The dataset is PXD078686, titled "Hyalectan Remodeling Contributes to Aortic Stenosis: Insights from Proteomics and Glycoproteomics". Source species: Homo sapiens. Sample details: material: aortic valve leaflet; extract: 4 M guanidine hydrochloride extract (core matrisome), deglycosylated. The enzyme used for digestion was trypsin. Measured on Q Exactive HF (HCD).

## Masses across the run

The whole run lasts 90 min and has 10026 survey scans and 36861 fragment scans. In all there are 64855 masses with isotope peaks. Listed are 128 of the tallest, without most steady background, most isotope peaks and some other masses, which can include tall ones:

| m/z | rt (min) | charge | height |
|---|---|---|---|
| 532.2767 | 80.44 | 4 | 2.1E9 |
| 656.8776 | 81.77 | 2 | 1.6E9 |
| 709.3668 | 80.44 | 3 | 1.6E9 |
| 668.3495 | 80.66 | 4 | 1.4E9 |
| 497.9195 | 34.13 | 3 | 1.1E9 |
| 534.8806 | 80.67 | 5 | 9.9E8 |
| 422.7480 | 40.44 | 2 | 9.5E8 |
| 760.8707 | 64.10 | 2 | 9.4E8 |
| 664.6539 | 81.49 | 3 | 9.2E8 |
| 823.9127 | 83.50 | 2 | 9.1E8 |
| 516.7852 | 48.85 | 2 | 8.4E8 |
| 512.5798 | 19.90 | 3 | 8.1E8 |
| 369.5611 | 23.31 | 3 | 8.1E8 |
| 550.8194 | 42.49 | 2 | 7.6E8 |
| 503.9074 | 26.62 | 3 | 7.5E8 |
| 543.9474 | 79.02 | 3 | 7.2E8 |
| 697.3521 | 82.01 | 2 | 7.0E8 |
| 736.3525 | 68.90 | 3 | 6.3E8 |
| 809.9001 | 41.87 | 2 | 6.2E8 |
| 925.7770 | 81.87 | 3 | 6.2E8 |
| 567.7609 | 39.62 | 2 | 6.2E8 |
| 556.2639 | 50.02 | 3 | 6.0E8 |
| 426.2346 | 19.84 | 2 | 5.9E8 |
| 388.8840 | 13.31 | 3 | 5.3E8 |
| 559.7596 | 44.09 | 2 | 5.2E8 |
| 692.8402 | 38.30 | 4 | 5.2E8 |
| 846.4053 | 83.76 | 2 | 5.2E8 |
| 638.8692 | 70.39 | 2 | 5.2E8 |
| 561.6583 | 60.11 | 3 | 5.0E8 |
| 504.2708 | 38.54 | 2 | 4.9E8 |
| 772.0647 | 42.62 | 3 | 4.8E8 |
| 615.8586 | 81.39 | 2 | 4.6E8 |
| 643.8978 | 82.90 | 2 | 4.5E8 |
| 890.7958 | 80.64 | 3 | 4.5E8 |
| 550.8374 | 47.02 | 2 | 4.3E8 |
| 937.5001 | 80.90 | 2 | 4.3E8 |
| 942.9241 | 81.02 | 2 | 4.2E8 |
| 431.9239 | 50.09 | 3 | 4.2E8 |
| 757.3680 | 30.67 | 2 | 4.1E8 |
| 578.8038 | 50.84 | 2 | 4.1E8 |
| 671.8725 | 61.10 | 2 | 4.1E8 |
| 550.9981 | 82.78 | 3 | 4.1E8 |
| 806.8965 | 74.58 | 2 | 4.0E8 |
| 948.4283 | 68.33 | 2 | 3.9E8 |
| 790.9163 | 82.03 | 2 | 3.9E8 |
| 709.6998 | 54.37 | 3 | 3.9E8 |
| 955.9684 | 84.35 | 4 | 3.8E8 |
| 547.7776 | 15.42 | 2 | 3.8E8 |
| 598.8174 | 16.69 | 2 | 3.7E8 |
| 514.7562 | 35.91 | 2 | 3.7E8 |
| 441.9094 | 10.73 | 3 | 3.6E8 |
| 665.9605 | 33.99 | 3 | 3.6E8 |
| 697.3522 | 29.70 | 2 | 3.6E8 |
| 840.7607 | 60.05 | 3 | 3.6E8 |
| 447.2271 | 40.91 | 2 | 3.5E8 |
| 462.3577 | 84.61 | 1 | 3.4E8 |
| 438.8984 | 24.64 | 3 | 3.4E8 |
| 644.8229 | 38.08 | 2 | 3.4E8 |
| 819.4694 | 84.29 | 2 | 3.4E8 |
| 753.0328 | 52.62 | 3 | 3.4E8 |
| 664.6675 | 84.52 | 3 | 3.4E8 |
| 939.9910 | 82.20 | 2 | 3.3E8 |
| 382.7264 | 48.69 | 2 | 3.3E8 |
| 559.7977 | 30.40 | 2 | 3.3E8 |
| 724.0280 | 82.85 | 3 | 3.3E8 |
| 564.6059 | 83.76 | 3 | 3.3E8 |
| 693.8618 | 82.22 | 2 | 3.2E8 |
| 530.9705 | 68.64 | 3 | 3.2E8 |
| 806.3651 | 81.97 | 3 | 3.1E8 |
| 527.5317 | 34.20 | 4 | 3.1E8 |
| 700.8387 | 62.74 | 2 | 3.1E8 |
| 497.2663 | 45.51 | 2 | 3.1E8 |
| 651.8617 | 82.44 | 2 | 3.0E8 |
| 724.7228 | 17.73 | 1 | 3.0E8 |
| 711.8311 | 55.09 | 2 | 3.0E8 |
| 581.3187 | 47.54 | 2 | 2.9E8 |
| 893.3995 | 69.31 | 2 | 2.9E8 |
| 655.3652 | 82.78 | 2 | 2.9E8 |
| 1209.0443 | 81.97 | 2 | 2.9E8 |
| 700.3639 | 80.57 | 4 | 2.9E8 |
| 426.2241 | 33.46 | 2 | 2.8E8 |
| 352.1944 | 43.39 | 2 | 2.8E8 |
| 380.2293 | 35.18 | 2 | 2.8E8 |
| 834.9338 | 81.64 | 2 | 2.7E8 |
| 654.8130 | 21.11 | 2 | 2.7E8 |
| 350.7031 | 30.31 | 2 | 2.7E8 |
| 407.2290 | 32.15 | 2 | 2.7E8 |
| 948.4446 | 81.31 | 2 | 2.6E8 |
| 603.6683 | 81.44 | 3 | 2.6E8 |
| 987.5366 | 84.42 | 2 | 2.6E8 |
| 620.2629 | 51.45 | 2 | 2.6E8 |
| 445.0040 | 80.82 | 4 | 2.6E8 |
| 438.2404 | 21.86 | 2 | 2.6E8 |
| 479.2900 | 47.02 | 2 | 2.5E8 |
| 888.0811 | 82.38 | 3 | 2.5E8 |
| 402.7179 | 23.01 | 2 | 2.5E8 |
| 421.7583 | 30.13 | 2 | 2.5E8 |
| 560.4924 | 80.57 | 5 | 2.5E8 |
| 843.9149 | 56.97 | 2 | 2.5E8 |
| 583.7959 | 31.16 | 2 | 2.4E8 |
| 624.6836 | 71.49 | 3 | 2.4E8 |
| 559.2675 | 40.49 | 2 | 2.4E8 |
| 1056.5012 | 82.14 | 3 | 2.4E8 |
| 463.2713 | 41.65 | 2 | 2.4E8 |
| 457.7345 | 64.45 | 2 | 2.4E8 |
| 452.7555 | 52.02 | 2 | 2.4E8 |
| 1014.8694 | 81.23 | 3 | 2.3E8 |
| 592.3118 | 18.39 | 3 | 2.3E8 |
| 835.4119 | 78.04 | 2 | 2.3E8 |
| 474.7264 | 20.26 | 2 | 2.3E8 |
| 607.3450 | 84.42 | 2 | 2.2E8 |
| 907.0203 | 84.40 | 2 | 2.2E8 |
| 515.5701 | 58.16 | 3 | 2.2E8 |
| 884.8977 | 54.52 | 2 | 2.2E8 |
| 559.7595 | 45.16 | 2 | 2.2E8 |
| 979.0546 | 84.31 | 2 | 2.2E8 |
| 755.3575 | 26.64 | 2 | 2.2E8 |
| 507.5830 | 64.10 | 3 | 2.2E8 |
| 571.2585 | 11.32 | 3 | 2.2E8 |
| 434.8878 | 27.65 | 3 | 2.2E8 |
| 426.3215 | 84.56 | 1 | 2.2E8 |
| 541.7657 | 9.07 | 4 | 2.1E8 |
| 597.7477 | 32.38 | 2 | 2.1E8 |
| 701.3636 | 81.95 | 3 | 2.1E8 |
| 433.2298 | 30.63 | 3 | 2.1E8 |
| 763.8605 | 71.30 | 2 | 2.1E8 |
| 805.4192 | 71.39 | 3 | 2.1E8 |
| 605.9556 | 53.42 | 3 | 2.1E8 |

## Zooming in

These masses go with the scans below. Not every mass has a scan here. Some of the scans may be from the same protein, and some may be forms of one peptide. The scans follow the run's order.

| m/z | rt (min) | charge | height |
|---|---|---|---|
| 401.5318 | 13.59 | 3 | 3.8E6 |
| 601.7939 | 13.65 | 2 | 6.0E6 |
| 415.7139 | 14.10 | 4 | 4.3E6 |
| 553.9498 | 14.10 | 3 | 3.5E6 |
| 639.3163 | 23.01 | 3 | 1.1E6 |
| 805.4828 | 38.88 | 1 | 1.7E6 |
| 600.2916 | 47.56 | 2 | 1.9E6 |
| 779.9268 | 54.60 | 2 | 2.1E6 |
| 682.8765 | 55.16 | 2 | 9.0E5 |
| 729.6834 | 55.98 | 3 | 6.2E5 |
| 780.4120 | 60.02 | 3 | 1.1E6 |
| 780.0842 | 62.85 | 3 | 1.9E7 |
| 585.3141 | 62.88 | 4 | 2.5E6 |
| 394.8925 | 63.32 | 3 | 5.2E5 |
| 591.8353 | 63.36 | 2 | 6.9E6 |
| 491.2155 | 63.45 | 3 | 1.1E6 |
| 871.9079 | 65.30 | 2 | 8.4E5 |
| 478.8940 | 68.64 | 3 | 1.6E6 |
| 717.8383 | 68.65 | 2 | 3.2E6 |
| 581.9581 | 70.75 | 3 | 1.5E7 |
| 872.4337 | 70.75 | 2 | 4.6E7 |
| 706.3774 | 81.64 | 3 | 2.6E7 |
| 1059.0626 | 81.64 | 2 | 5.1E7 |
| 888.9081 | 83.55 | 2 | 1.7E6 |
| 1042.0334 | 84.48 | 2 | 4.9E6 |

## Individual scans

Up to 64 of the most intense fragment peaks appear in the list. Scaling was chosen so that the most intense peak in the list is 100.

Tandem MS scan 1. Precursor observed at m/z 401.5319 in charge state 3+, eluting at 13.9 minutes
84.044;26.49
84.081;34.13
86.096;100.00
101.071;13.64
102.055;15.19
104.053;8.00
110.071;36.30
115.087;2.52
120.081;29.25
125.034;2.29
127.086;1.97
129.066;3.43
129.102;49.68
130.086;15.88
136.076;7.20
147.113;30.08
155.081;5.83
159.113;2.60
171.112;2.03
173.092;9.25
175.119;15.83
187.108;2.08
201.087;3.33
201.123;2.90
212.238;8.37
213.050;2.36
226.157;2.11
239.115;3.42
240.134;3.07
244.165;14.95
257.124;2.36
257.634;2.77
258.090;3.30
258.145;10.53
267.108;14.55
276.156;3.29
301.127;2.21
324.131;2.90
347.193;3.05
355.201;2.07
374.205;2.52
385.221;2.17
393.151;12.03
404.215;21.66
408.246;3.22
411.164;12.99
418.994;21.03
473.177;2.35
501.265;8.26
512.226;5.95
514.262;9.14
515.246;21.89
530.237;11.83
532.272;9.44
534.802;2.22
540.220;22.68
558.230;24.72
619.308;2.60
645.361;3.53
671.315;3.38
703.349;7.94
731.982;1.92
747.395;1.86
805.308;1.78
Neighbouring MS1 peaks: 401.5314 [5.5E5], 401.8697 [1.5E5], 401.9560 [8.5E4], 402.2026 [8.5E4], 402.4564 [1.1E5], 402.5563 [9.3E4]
Match: HEGSFIQGAEK
Match confidence: 99%
Lower-ranked matches: none
From: Complement component C6 (C6, P13671)
Labelled peaks:
- immonium E-H2O, 84.044
- immonium K-NH3, 84.081
- immonium L/I, 86.096
- immonium Q, 101.071
- immonium E, 102.055
- immonium H, 110.071
- immonium F, 120.081
- GA internal, 129.066
- y1-H2O, 129.102
- y1-NH3, 130.086
- y1, 147.113
- AE-CO internal, 173.092
- AE internal, 201.087
- a2, 239.115
- QGA internal, 257.124
- y5-H2O++, 257.634
- y2-H2O, 258.145
- b2, 267.108
- y2, 276.156
- b3, 324.131
- y3, 347.193
- b4-H2O, 393.151
- y4, 404.215
- b4, 411.164
- y5-H2O, 514.262
- y5-NH3, 515.246
- a5, 530.237
- y5, 532.272
- b5-H2O, 540.220
- b5, 558.230
- y6, 645.361
- b6, 671.315

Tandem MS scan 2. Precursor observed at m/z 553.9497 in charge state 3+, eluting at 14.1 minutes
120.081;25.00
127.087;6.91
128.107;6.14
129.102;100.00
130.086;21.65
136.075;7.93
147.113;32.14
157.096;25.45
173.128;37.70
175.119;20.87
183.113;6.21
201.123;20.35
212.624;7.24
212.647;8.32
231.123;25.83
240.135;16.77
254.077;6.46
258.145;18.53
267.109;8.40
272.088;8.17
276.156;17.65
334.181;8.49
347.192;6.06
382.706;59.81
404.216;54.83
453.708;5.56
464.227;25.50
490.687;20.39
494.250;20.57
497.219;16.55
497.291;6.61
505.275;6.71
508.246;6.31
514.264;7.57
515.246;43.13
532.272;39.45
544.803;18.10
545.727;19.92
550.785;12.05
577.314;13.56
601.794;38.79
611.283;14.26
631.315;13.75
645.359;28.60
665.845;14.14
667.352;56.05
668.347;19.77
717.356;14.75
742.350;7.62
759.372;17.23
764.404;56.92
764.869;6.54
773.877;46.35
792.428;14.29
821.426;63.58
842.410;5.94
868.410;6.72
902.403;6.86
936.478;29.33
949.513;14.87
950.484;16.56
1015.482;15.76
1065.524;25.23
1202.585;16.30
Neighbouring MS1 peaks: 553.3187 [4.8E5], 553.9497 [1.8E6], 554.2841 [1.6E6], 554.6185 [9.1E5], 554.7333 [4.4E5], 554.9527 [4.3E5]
Relative to scan 1, the neutral mass is about 457.25 Da heavier. The peaks in common include scan 1's y1, y2, y3, y4, y5 and y6. Shifted by that mass: that scan's b4 to 868.410 (b8 here), b5 to 1015.482 (b9 here).
Match: LSEKHEGSFIQGAEK
Match confidence: 99%
Lower-ranked matches: none
From: Complement component C6 (C6, P13671)
Labelled peaks:
- immonium F, 120.081
- y1-H2O, 129.102
- y1-NH3, 130.086
- y1, 147.113
- a2, 173.128
- b2-H2O, 183.113
- b2, 201.123
- y2-H2O, 258.145
- HE internal, 267.109
- y2, 276.156
- y3, 347.192
- y4, 404.216
- b9++, 508.246
- y5-H2O, 514.264
- y5-NH3, 515.246
- y5, 532.272
- b5-H2O, 577.314
- y11++, 601.794
- y6, 645.359
- y12++, 665.845
- y14-H2O++, 764.869
- y14++, 773.877
- y7, 792.428
- b8, 868.410
- y9, 936.478
- b9, 1015.482
- y10, 1065.524
- y11, 1202.585

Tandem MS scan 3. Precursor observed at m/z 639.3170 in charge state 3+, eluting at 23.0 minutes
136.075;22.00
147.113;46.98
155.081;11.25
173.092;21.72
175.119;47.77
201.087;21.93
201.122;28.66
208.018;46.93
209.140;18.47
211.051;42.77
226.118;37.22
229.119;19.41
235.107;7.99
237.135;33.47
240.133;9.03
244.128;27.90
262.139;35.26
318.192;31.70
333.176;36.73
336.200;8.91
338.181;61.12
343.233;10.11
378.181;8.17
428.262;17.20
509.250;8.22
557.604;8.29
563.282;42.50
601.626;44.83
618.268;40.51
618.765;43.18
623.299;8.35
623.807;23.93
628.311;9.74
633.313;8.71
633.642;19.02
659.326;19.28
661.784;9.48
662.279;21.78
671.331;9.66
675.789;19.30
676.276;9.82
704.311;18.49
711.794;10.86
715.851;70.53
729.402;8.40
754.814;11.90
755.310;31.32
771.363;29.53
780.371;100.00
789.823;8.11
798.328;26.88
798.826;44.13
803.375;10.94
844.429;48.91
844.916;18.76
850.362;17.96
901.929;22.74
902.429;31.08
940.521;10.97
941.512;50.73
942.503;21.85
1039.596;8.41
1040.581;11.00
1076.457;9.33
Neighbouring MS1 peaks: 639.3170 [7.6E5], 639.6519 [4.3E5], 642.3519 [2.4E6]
Match: LDKENAIDRAEQAEADK
Match confidence: 50%
Lower-ranked matches: LDKENALDRAEQAEADK, 50%
These differ only by I and L, which have the same mass.
From: Tropomyosin beta chain (TPM2, P07951) (or a close relative)
Labelled peaks for the first candidate:
- y1, 147.113
- a2, 201.122
- b2, 229.119
- y2-H2O, 244.128
- y2, 262.139
- y3, 333.176
- y9++, 509.250
- y15+++, 563.282
- y16+++, 601.626
- y11++, 623.299
- b11++, 628.311
- precursor-H2O+++, 633.313
- precursor-NH3+++, 633.642
- b6, 671.331
- y13++, 715.851
- y14-H2O++, 771.363
- y14++, 780.371
- y15++, 844.429
- y16++, 901.929
- y16++ isotope, 902.429

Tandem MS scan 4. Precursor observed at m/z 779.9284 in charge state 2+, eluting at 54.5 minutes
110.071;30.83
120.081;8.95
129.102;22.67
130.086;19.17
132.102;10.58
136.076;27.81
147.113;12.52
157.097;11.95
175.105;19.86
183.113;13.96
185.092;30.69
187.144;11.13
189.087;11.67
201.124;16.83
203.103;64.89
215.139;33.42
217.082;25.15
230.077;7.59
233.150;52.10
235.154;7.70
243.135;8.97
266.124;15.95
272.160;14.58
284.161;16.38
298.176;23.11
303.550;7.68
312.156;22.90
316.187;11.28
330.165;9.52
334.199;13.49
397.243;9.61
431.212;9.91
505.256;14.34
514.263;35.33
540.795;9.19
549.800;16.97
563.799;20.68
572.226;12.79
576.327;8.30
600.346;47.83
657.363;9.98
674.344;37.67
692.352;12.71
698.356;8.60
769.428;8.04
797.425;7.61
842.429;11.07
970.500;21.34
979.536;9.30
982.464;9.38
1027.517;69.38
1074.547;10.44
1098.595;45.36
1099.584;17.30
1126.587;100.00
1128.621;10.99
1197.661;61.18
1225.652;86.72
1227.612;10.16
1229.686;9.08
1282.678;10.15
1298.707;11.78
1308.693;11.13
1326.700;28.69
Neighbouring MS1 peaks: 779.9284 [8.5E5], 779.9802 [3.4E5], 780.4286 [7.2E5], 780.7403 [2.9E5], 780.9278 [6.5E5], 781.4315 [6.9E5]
Match: DTLTSRPAQGVVTTL
Match confidence: 99%
Lower-ranked matches: none
From: Fibronectin (FN1, P02751)
Labelled peaks:
- GV-CO internal, 129.102
- y1, 132.102
- GV internal, 157.097
- VT-H2O internal, 183.113
- TT-H2O internal, 185.092
- a2, 189.087
- VT internal, 201.124
- TT internal, 203.103
- y2-H2O, 215.139
- b2, 217.082
- y2, 233.150
- b3-H2O, 312.156
- y3-H2O, 316.187
- b3, 330.165
- y3, 334.199
- b4, 431.212
- b10-H2O++, 505.256
- b10++, 514.263
- b11++, 563.799
- b6, 674.344
- b8, 842.429
- b9, 970.500
- b10, 1027.517
- a11, 1098.595
- b11, 1126.587
- a12, 1197.661
- b12, 1225.652
- y12, 1229.686
- a13, 1298.707
- b13-H2O, 1308.693
- b13, 1326.700

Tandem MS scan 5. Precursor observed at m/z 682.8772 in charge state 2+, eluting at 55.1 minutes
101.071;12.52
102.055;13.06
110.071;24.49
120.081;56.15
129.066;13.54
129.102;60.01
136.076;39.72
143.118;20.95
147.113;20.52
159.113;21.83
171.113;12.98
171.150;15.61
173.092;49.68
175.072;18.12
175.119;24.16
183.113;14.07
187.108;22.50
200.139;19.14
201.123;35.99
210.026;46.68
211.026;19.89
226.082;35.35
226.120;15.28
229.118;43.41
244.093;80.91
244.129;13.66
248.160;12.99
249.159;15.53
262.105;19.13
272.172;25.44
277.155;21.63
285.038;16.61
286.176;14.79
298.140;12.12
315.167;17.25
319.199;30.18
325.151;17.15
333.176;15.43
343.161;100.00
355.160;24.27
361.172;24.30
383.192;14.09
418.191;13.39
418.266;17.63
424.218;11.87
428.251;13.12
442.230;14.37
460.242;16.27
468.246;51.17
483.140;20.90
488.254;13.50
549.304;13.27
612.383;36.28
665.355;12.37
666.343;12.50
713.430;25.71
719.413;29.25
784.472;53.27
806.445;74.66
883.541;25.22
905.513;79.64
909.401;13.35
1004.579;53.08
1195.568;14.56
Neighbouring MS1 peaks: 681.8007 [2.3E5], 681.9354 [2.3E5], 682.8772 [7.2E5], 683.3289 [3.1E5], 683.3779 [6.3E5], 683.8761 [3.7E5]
Match: SSSVVVSGLMVATK
Match confidence: 99%
Lower-ranked matches: none
From: Fibronectin (FN1, P02751)
Labelled peaks:
- y1-H2O, 129.102
- y1, 147.113
- b2, 175.072
- VSG-H2O internal, 226.120
- b3-H2O, 244.093
- VSG internal, 244.129
- y2, 248.160
- b3, 262.105
- SVV internal, 286.176
- y3, 319.199
- a4, 333.176
- b4-H2O, 343.161
- b4, 361.172
- y4, 418.266
- b5-H2O, 442.230
- b5, 460.242
- y5, 549.304
- y7, 719.413
- y8, 806.445
- y9, 905.513
- y10, 1004.579

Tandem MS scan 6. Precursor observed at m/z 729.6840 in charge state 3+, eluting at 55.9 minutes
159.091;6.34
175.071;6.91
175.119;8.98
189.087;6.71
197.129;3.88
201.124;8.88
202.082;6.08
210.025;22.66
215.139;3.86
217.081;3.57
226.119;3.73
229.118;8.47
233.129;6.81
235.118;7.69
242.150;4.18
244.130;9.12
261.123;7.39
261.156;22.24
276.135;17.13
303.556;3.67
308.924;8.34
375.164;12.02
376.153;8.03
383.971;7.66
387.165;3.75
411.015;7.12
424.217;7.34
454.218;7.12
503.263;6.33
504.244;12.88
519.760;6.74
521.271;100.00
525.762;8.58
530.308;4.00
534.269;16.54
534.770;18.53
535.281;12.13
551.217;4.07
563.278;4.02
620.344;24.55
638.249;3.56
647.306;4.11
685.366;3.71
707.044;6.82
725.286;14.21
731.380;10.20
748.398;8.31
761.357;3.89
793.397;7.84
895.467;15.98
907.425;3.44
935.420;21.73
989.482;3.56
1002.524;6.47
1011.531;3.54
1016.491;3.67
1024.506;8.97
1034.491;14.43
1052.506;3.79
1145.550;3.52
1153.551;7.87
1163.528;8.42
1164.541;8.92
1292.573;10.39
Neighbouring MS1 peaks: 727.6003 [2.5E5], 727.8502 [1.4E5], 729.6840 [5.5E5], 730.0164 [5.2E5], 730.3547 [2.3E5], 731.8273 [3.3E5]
Match: SSN(+0.98)NPHSPIVEEFQVPYNK
Match confidence: 50%
Lower-ranked matches: SSNN(+0.98)PHSPIVEEFQVPYNK, 45%
These differ only in where the modification sits.
From: Complement C1s subcomponent (C1S, P09871)
Labelled peaks for the first candidate:
- b2, 175.071
- VP internal, 197.129
- VE-CO internal, 201.124
- VE internal, 229.118
- PY-CO internal, 233.129
- PH internal, 235.118
- y2-NH3, 244.130
- PY internal, 261.123
- y2, 261.156
- FQ internal, 276.135
- PYN internal, 375.164
- y3, 424.217
- y4-H2O, 503.263
- y4-NH3, 504.244
- y4, 521.271
- y5, 620.344
- b6, 638.249
- b7, 725.286
- y6-NH3, 731.380
- y6, 748.398
- y7, 895.467
- a9, 907.425
- b9, 935.420
- b10-H2O, 1016.491
- y8, 1024.506
- b10, 1034.491
- y9, 1153.551
- b11, 1163.528
- b11 isotope, 1164.541
- b12, 1292.573

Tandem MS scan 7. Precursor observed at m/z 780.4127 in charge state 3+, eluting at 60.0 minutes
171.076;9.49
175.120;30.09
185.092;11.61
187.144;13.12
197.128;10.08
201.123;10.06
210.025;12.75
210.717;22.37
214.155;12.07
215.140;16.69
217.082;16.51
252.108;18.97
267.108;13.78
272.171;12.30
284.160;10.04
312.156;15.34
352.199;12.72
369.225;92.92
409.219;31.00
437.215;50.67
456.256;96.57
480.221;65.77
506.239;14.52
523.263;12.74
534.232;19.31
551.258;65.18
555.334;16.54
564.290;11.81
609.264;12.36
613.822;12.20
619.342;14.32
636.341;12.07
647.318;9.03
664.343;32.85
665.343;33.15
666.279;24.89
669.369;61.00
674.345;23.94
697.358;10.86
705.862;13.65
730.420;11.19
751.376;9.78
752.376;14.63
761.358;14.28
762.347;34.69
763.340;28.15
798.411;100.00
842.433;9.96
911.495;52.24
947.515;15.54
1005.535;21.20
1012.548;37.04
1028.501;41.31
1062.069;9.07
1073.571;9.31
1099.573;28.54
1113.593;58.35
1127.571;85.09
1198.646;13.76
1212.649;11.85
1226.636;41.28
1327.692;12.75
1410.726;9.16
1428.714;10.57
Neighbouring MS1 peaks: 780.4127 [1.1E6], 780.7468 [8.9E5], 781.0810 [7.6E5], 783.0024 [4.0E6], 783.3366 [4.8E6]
Against scan 4, the neutral mass is about 780.37 Da heavier. The peaks in common include scan 4's b2, b6 and b8.
Match: DTLTSRPAQ(+0.98)GVVTTLENVSPPR
Match confidence: 95%
Lower-ranked matches: none
From: Fibronectin (FN1, P02751)
Labelled peaks:
- y1, 175.120
- SP internal, 185.092
- TL-CO internal, 187.144
- TL-H2O internal, 197.128
- VT internal, 201.123
- TL internal, 215.140
- b2, 217.082
- y2, 272.171
- VSP internal, 284.160
- b3-H2O, 312.156
- y3-NH3, 352.199
- y3, 369.225
- y4, 456.256
- b10-NH3++, 506.239
- b11++, 564.290
- b12++, 613.822
- b13++, 664.343
- y6, 669.369
- b6, 674.345
- b14-H2O++, 705.862
- y7, 798.411
- b8, 842.433
- y8, 911.495
- y19++, 1005.535
- y9, 1012.548
- b10, 1028.501
- y20++, 1062.069
- a11, 1099.573
- y10, 1113.593
- b11, 1127.571
- a12, 1198.646
- y11, 1212.649
- b12, 1226.636
- b13, 1327.692
- b14-H2O, 1410.726

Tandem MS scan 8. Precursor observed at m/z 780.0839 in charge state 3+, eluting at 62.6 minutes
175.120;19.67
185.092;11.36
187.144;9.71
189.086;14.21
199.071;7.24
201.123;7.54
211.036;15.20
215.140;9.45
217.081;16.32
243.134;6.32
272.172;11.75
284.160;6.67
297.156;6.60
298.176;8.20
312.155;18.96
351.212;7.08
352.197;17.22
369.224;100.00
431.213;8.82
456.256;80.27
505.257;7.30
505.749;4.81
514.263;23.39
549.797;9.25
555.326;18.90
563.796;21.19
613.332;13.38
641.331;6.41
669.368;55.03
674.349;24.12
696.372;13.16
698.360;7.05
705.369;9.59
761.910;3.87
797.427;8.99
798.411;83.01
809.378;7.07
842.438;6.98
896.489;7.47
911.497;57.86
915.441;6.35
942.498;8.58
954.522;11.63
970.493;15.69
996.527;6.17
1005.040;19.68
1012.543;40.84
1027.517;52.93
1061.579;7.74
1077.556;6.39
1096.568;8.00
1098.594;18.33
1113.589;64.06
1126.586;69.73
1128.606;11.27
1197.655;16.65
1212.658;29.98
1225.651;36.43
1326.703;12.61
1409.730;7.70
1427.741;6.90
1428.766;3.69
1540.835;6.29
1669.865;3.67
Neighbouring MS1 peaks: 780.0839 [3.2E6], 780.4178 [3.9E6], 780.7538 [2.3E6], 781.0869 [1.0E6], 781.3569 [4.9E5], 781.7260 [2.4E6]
Compared with scan 7, this peptide measures about 0.99 Da lighter. Recurring here: scan 7's y3, y4, y6, y7, y8, y9, y10 and y11. Moved by the same mass, divided by the ion's charge: that scan's b10 to 1027.517, b11 to 1126.586, b11++ to 563.796, b12 to 1225.651, b12++ to 613.332.
Match: DTLTSRPAQGVVTTLENVSPPR
Match confidence: 99%
Lower-ranked matches: none
From: Fibronectin (FN1, P02751)
Labelled peaks:
- y1, 175.120
- SP internal, 185.092
- TL-CO internal, 187.144
- a2, 189.086
- b2-H2O, 199.071
- VT internal, 201.123
- TL internal, 215.140
- b2, 217.081
- LE internal, 243.134
- y2, 272.172
- VSP internal, 284.160
- PAQ internal, 297.156
- b3-H2O, 312.155
- y3-H2O, 351.212
- y3-NH3, 352.197
- y3, 369.224
- b4, 431.213
- y4, 456.256
- b10-H2O++, 505.257
- b10-NH3++, 505.749
- b10++, 514.263
- y5, 555.326
- b11++, 563.796
- b12++, 613.332
- y6, 669.368
- b6, 674.349
- b14-H2O++, 705.369
- b15-H2O++, 761.910
- y7, 798.411
- b8, 842.438
- y8, 911.497
- a9, 942.498
- y18++, 954.522
- b9, 970.493
- y19-NH3++, 996.527
- y19++, 1005.040
- y9, 1012.543
- b10, 1027.517
- y20++, 1061.579
- y10-NH3, 1096.568
- a11, 1098.594
- y10, 1113.589
- b11, 1126.586
- a12, 1197.655
- y11, 1212.658
- b12, 1225.651
- b13, 1326.703
- b14-H2O, 1409.730
- b14, 1427.741
- b15, 1540.835
- b16, 1669.865

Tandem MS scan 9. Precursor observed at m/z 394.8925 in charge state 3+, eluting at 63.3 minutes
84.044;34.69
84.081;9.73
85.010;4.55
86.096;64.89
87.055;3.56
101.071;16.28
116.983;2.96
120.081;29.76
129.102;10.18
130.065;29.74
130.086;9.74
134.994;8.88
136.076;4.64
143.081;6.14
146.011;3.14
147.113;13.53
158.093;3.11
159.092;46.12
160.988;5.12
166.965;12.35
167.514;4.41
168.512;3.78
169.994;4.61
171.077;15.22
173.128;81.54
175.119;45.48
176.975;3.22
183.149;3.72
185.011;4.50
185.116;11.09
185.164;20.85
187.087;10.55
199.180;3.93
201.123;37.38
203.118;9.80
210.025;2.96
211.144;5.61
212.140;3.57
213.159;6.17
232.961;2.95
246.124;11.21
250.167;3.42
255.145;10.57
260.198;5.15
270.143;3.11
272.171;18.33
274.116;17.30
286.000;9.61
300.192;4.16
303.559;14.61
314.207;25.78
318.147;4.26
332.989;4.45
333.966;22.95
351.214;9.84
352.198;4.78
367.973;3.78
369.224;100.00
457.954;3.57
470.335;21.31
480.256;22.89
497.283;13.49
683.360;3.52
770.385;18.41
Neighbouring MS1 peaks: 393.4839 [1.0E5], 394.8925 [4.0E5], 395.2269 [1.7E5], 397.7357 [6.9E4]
Match: SLLVSWQPPR
Match confidence: 99%
Lower-ranked matches: none
From: Fibronectin (FN1, P02751)
Labelled peaks:
- immonium Q-NH3, 84.044
- immonium L/I, 86.096
- immonium Q, 101.071
- y1-NH3, 158.093
- immonium W, 159.092
- a2, 173.128
- y1, 175.119
- y3++, 185.116
- LV-CO internal, 185.164
- b2, 201.123
- LV internal, 213.159
- SW-CO internal, 246.124
- y2-NH3, 255.145
- y2, 272.171
- SW internal, 274.116
- LVS internal, 300.192
- b3, 314.207
- y3-H2O, 351.214
- y3-NH3, 352.198
- y3, 369.224
- y4-NH3, 480.256
- y4, 497.283
- y5, 683.360

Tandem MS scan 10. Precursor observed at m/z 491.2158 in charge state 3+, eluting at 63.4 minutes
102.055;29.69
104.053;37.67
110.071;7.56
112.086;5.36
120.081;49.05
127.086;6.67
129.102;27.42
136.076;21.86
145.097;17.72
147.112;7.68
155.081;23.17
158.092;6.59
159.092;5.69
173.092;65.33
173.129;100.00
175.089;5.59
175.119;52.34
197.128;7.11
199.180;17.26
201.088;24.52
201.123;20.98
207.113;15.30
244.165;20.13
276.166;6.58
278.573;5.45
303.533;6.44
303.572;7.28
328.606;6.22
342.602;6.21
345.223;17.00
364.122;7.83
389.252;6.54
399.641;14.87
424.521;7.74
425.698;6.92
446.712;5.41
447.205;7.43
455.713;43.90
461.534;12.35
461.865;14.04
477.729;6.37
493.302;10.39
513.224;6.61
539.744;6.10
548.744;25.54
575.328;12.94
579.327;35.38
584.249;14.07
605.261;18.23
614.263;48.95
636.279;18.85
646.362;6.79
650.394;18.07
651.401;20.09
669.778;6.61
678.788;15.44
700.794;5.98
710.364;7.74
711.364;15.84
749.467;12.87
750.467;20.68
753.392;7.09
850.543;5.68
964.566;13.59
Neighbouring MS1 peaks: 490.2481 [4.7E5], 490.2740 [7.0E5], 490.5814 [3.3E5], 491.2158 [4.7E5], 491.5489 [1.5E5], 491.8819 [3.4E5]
Match: AEMADQAAAWLTR plus a calcium ion in place of two protons (+37.947 Da), site not determined
Match confidence: 90%
Lower-ranked matches: none
From: Complement C4-B (C4B, P0C0L5)
Labelled peaks:
- immonium E, 102.055
- immonium M, 104.053
- immonium R-NH3, 112.086
- y1-NH3, 158.092
- immonium W, 159.092
- a2, 173.092
- y1, 175.119
- b2, 201.088
- y2, 276.166
- y3, 389.252
- y11+++, 424.521
- y4, 575.328
- y11++, 636.279
- y5, 646.362
- y12++, 700.794

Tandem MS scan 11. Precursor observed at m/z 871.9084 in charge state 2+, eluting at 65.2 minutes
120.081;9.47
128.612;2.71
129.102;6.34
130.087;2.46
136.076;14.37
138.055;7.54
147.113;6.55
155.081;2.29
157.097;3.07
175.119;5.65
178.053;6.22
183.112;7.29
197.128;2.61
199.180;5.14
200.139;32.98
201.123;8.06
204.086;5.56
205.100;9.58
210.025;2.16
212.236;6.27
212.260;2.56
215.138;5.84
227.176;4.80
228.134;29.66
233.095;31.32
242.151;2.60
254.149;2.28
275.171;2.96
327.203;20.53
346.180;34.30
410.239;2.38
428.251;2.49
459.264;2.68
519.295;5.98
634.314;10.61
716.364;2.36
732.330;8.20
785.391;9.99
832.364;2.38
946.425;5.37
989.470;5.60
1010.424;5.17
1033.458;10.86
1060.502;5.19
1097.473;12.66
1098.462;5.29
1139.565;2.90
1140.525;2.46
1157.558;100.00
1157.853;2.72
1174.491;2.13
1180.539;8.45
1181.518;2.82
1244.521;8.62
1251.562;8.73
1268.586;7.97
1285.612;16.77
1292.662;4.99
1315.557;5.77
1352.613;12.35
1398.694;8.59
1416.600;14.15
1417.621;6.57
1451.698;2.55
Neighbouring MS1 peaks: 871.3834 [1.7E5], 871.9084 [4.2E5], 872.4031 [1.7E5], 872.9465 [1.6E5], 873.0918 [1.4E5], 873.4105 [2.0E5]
Match: NLVTAFSNM(+15.99)DDMLQK
Match confidence: 98%
Lower-ranked matches: none
From: Collagen alpha-1(XV) chain (COL15A1, P39059)
Labelled peaks:
- immonium F, 120.081
- y1-H2O, 129.102
- y1-NH3, 130.087
- y1, 147.113
- a2, 200.139
- b2, 228.134
- y2, 275.171
- b3, 327.203
- b4-H2O, 410.239
- b4, 428.251
- y4, 519.295
- y5, 634.314
- b7-NH3, 716.364
- y6-NH3, 732.330
- y8-CH4SO, 946.425
- y8, 1010.424
- y9-CH4SO, 1033.458
- y9, 1097.473
- y10, 1244.521
- y11-CH4SO, 1251.562
- y11, 1315.557
- y12-CH4SO, 1352.613
- y12, 1416.600

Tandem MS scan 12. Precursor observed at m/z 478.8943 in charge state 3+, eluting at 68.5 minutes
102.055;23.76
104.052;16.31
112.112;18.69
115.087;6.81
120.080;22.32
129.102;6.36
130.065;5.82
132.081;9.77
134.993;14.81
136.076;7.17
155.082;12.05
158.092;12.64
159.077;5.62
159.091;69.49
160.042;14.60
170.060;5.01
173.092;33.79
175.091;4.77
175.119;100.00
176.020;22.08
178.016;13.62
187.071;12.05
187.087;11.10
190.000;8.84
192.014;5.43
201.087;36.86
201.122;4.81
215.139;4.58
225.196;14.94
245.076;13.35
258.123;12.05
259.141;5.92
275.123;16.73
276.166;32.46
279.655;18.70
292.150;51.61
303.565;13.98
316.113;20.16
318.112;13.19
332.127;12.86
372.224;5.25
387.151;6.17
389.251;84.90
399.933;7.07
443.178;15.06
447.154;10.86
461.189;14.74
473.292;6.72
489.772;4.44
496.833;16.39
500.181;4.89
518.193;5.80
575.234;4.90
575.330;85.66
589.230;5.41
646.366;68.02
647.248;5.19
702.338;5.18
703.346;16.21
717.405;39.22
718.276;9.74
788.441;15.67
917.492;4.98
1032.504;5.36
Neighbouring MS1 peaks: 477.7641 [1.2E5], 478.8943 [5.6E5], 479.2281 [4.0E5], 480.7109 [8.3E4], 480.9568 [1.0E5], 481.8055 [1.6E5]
Against scan 10, the neutral mass is about 36.96 Da lighter. The peaks in common include scan 10's b2, y1, y2, y3, y4 and y5.
Match: AEMADQ(+0.98)AAAWLTR
Match confidence: 99%
Lower-ranked matches: none
From: Complement C4-B (C4B, P0C0L5)
Labelled peaks:
- immonium E, 102.055
- immonium M, 104.052
- y1-NH3, 158.092
- AD-CO internal, 159.077
- immonium W, 159.091
- a2, 173.092
- y1, 175.119
- AD internal, 187.071
- b2, 201.087
- LT internal, 215.139
- DQ(+0.98) internal, 245.076
- AW internal, 258.123
- y2-NH3, 259.141
- y2, 276.166
- y4-NH3++, 279.655
- ADQ(+0.98) internal, 316.113
- MAD internal, 318.112
- b3, 332.127
- y3-NH3, 372.224
- ADQ(+0.98)A internal, 387.151
- y3, 389.251
- EMAD internal, 447.154
- b5-H2O, 500.181
- b5, 518.193
- y4, 575.330
- y5, 646.366
- y6, 717.405
- b7, 718.276
- y7, 788.441
- y8, 917.492
- y9, 1032.504

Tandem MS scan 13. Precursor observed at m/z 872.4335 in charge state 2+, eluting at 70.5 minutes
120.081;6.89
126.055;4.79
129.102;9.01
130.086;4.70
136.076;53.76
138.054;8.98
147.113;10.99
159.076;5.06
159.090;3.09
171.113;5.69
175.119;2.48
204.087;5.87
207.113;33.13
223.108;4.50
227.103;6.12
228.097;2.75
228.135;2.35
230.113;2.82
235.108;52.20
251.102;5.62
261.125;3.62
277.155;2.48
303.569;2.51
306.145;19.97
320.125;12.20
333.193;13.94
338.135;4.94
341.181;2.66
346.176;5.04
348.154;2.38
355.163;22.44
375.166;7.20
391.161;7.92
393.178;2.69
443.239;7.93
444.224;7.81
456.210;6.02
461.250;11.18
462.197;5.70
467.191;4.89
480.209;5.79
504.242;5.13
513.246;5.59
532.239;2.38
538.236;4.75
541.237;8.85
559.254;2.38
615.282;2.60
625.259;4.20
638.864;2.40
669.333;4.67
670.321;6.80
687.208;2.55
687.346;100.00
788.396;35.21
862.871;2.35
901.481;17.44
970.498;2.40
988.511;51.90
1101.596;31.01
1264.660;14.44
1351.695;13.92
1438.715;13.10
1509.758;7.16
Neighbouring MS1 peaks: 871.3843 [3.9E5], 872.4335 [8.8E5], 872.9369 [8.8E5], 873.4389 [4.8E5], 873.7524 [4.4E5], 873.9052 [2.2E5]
Match: YAASSYLSLTPEQWK
Match confidence: 99%
Lower-ranked matches: none
From: Immunoglobulin lambda-1 light chain (P0DOX8) (or a close relative)
Labelled peaks:
- y1-H2O, 129.102
- y1-NH3, 130.086
- immonium Y, 136.076
- y1, 147.113
- AS internal, 159.076
- immonium W, 159.090
- a2, 207.113
- SY-CO internal, 223.108
- PE internal, 227.103
- AAS internal, 230.113
- b2, 235.108
- SY internal, 251.102
- YL internal, 277.155
- b3, 306.145
- SSY-H2O internal, 320.125
- y2, 333.193
- SSY internal, 338.135
- PEQ internal, 355.163
- b4-H2O, 375.166
- b4, 393.178
- y3-H2O, 443.239
- y3-NH3, 444.224
- TPEQ internal, 456.210
- y3, 461.250
- b5-H2O, 462.197
- b5, 480.209
- b6-H2O, 625.259
- y5-H2O, 669.333
- y5-NH3, 670.321
- y5, 687.346
- y6, 788.396
- y7, 901.481
- y8-H2O, 970.498
- y8, 988.511
- y9, 1101.596
- y10, 1264.660
- y11, 1351.695
- y12, 1438.715
- y13, 1509.758

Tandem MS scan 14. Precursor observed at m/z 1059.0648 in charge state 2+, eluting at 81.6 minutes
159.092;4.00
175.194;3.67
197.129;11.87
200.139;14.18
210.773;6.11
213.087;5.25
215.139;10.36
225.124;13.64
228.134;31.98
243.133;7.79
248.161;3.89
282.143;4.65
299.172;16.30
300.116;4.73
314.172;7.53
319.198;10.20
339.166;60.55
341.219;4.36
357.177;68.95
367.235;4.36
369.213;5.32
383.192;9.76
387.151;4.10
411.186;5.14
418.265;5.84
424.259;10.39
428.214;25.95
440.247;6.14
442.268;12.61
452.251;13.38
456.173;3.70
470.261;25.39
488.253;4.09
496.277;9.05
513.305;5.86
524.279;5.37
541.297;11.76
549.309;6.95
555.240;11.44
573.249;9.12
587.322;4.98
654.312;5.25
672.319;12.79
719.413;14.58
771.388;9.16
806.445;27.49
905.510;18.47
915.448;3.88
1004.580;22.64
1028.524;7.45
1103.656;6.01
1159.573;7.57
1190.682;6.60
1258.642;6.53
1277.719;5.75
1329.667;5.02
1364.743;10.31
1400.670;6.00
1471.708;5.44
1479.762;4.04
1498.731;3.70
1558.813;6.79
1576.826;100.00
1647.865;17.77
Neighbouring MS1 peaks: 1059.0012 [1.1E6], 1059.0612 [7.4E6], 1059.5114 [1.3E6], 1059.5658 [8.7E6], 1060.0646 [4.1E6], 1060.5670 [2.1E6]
Against scan 5, the neutral mass is about 752.38 Da heavier. Recurring here: that scan's y2, y3, y4, y5, y7, y8, y9 and y10.
Match: EINLAPDSSSVVVSGLMVATK
Match confidence: 99%
Lower-ranked matches: none
From: Fibronectin (FN1, P02751)
Labelled peaks:
- IN-CO internal, 200.139
- PD internal, 213.087
- a2, 215.139
- b2-H2O, 225.124
- IN internal, 228.134
- b2, 243.133
- y2, 248.161
- NLA internal, 299.172
- PDS internal, 300.116
- y3, 319.198
- b3-H2O, 339.166
- INL internal, 341.219
- b3, 357.177
- PDSS internal, 387.151
- y4, 418.265
- a4, 442.268
- b4-H2O, 452.251
- b4, 470.261
- a5, 513.305
- b5, 541.297
- y5, 549.309
- PDSSSV internal, 573.249
- y7, 719.413
- y8, 806.445
- y9, 905.510
- y10, 1004.580
- y11, 1103.656
- y12, 1190.682
- y13, 1277.719
- y14, 1364.743
- y15, 1479.762
- y16-H2O, 1558.813
- y16, 1576.826
- y17, 1647.865

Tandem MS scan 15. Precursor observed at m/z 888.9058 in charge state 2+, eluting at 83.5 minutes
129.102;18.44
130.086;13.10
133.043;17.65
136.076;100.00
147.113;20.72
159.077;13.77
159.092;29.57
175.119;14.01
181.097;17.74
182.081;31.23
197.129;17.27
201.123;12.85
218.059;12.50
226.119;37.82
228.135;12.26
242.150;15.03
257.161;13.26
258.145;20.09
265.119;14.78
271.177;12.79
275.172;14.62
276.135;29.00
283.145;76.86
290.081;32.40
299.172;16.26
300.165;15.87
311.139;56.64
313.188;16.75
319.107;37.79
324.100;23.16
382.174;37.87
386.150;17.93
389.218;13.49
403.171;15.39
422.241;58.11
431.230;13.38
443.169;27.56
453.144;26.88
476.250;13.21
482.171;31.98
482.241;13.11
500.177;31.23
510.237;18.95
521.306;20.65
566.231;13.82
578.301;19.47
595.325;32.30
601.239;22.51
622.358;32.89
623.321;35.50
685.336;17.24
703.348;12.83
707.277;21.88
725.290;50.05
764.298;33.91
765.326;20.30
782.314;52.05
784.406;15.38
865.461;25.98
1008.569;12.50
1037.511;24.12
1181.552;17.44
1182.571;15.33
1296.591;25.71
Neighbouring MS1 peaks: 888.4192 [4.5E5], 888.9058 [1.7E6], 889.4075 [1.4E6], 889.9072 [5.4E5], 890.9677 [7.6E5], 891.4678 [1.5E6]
Match: FYAAGLVSWGPQC(+57.02)GTY
Match confidence: 99%
Lower-ranked matches: none
From: Complement C1s subcomponent (C1S, P09871)
Labelled peaks:
- immonium C(cam), 133.043
- immonium Y, 136.076
- immonium W, 159.092
- y1, 182.081
- AGL internal, 242.150
- y2-H2O, 265.119
- a2, 283.145
- b2, 311.139
- AAGL internal, 313.188
- C(+57.02)GT internal, 319.107
- b3, 382.174
- PQC(+57.02) internal, 386.150
- GPQC(+57.02) internal, 443.169
- y4-H2O, 482.171
- a5, 482.241
- y4, 500.177
- b5, 510.237
- a6, 595.325
- b6, 623.321
- y6-H2O, 707.277
- y6, 725.290
- y7-H2O, 764.298
- y7, 782.314

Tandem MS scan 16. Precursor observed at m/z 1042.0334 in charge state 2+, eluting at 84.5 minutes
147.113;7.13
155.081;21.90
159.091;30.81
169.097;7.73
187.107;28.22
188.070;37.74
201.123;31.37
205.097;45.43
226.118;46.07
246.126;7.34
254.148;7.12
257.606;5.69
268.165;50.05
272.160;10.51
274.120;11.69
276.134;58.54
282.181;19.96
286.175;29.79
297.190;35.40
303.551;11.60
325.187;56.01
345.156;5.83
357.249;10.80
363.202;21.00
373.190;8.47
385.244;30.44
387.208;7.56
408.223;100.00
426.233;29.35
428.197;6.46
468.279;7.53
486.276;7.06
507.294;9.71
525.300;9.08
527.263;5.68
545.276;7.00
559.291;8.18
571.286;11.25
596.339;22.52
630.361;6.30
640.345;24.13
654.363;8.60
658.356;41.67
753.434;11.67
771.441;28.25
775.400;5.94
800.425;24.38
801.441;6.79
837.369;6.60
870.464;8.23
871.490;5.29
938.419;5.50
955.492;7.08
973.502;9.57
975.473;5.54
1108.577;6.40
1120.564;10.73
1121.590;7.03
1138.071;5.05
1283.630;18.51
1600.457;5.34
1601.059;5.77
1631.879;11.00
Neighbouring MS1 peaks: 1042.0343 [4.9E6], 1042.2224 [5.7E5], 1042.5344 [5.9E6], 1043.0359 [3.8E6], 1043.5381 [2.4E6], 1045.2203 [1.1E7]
Match: ATLVC(+57.02)LISDFYPGAVTVAW
Match confidence: 99%
Lower-ranked matches: none
From: Immunoglobulin lambda-1 light chain (P0DOX8) (or a close relative)
Labelled peaks:
- b2-H2O, 155.081
- immonium W, 159.091
- y1, 205.097
- PGA internal, 226.118
- AVT-H2O internal, 254.148
- b3-H2O, 268.165
- AVT internal, 272.160
- y2, 276.134
- b3, 286.175
- PGAV internal, 325.187
- a4, 357.249
- LVC(+57.02) internal, 373.190
- b4, 385.244
- C(+57.02)LI internal, 387.208
- PGAVT internal, 426.233
- LVC(+57.02)L internal, 486.276
- PGAVTV internal, 525.300
- b5-H2O, 527.263
- b5, 545.276
- a6, 630.361
- b6-H2O, 640.345
- b6, 658.356
- b7-H2O, 753.434
- b7, 771.441
- y8, 800.425
- b9-H2O, 955.492
- b9, 973.502
- b10, 1120.564
- b11, 1283.630

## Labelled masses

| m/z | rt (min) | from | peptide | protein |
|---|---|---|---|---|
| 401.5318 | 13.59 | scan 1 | HEGSFIQGAEK | C6 |
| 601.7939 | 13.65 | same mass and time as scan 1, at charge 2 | HEGSFIQGAEK | C6 |
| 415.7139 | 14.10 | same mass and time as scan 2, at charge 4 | LSEKHEGSFIQGAEK | C6 |
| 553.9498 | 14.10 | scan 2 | LSEKHEGSFIQGAEK | C6 |
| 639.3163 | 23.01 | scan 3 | LDKENAIDRAEQAEADK (I or L uncertain) | TPM2 (or a close relative) |
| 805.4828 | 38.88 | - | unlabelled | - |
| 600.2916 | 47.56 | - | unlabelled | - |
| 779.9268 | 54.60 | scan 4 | DTLTSRPAQGVVTTL | FN1 |
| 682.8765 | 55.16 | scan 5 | SSSVVVSGLMVATK | FN1 |
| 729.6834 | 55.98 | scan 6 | SSN(+0.98)NPHSPIVEEFQVPYNK (site uncertain) | C1S |
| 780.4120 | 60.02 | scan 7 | DTLTSRPAQ(+0.98)GVVTTLENVSPPR | FN1 |
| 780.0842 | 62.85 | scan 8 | DTLTSRPAQGVVTTLENVSPPR | FN1 |
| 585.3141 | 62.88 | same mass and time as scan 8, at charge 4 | DTLTSRPAQGVVTTLENVSPPR | FN1 |
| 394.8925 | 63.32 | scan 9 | SLLVSWQPPR | FN1 |
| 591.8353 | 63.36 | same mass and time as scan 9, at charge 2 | SLLVSWQPPR | FN1 |
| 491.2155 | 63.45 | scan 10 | AEMADQAAAWLTR, carrying a calcium ion in place of two protons (+37.947 Da) at an undetermined site | C4B |
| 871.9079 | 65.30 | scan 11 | NLVTAFSNM(+15.99)DDMLQK | COL15A1 |
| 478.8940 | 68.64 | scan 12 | AEMADQ(+0.98)AAAWLTR | C4B |
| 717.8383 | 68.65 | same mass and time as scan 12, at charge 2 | AEMADQ(+0.98)AAAWLTR | C4B |
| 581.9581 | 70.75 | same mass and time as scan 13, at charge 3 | YAASSYLSLTPEQWK | Immunoglobulin lambda-1 light chain (P0DOX8) (or a close relative) |
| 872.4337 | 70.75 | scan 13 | YAASSYLSLTPEQWK | Immunoglobulin lambda-1 light chain (P0DOX8) (or a close relative) |
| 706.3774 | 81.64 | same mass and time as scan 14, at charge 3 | EINLAPDSSSVVVSGLMVATK | FN1 |
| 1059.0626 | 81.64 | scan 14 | EINLAPDSSSVVVSGLMVATK | FN1 |
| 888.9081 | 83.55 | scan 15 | FYAAGLVSWGPQC(+57.02)GTY | C1S |
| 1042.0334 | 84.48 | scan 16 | ATLVC(+57.02)LISDFYPGAVTVAW | Immunoglobulin lambda-1 light chain (P0DOX8) (or a close relative) |

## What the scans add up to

- Scans 1 and 2: 2 peptides of Complement component C6 (C6, P13671). These scans cover residues 425-439 of its 934 residues.
- Scans 4, 5, 7, 8, 9 and 14: 5 peptides of Fibronectin (FN1, P02751). These scans cover residues 1858-1878, 1888-1909 and 2009-2018 of its 2477 residues.
- Scans 6 and 15: 2 peptides of Complement C1s subcomponent (C1S, P09871). These scans cover residues 87-105 and 647-662 of its 688 residues.
- Scans 13 and 16: 2 peptides of Immunoglobulin lambda-1 light chain (P0DOX8). These scans cover residues 134-152 and 176-190 of its 216 residues. Each could also come from a close relative.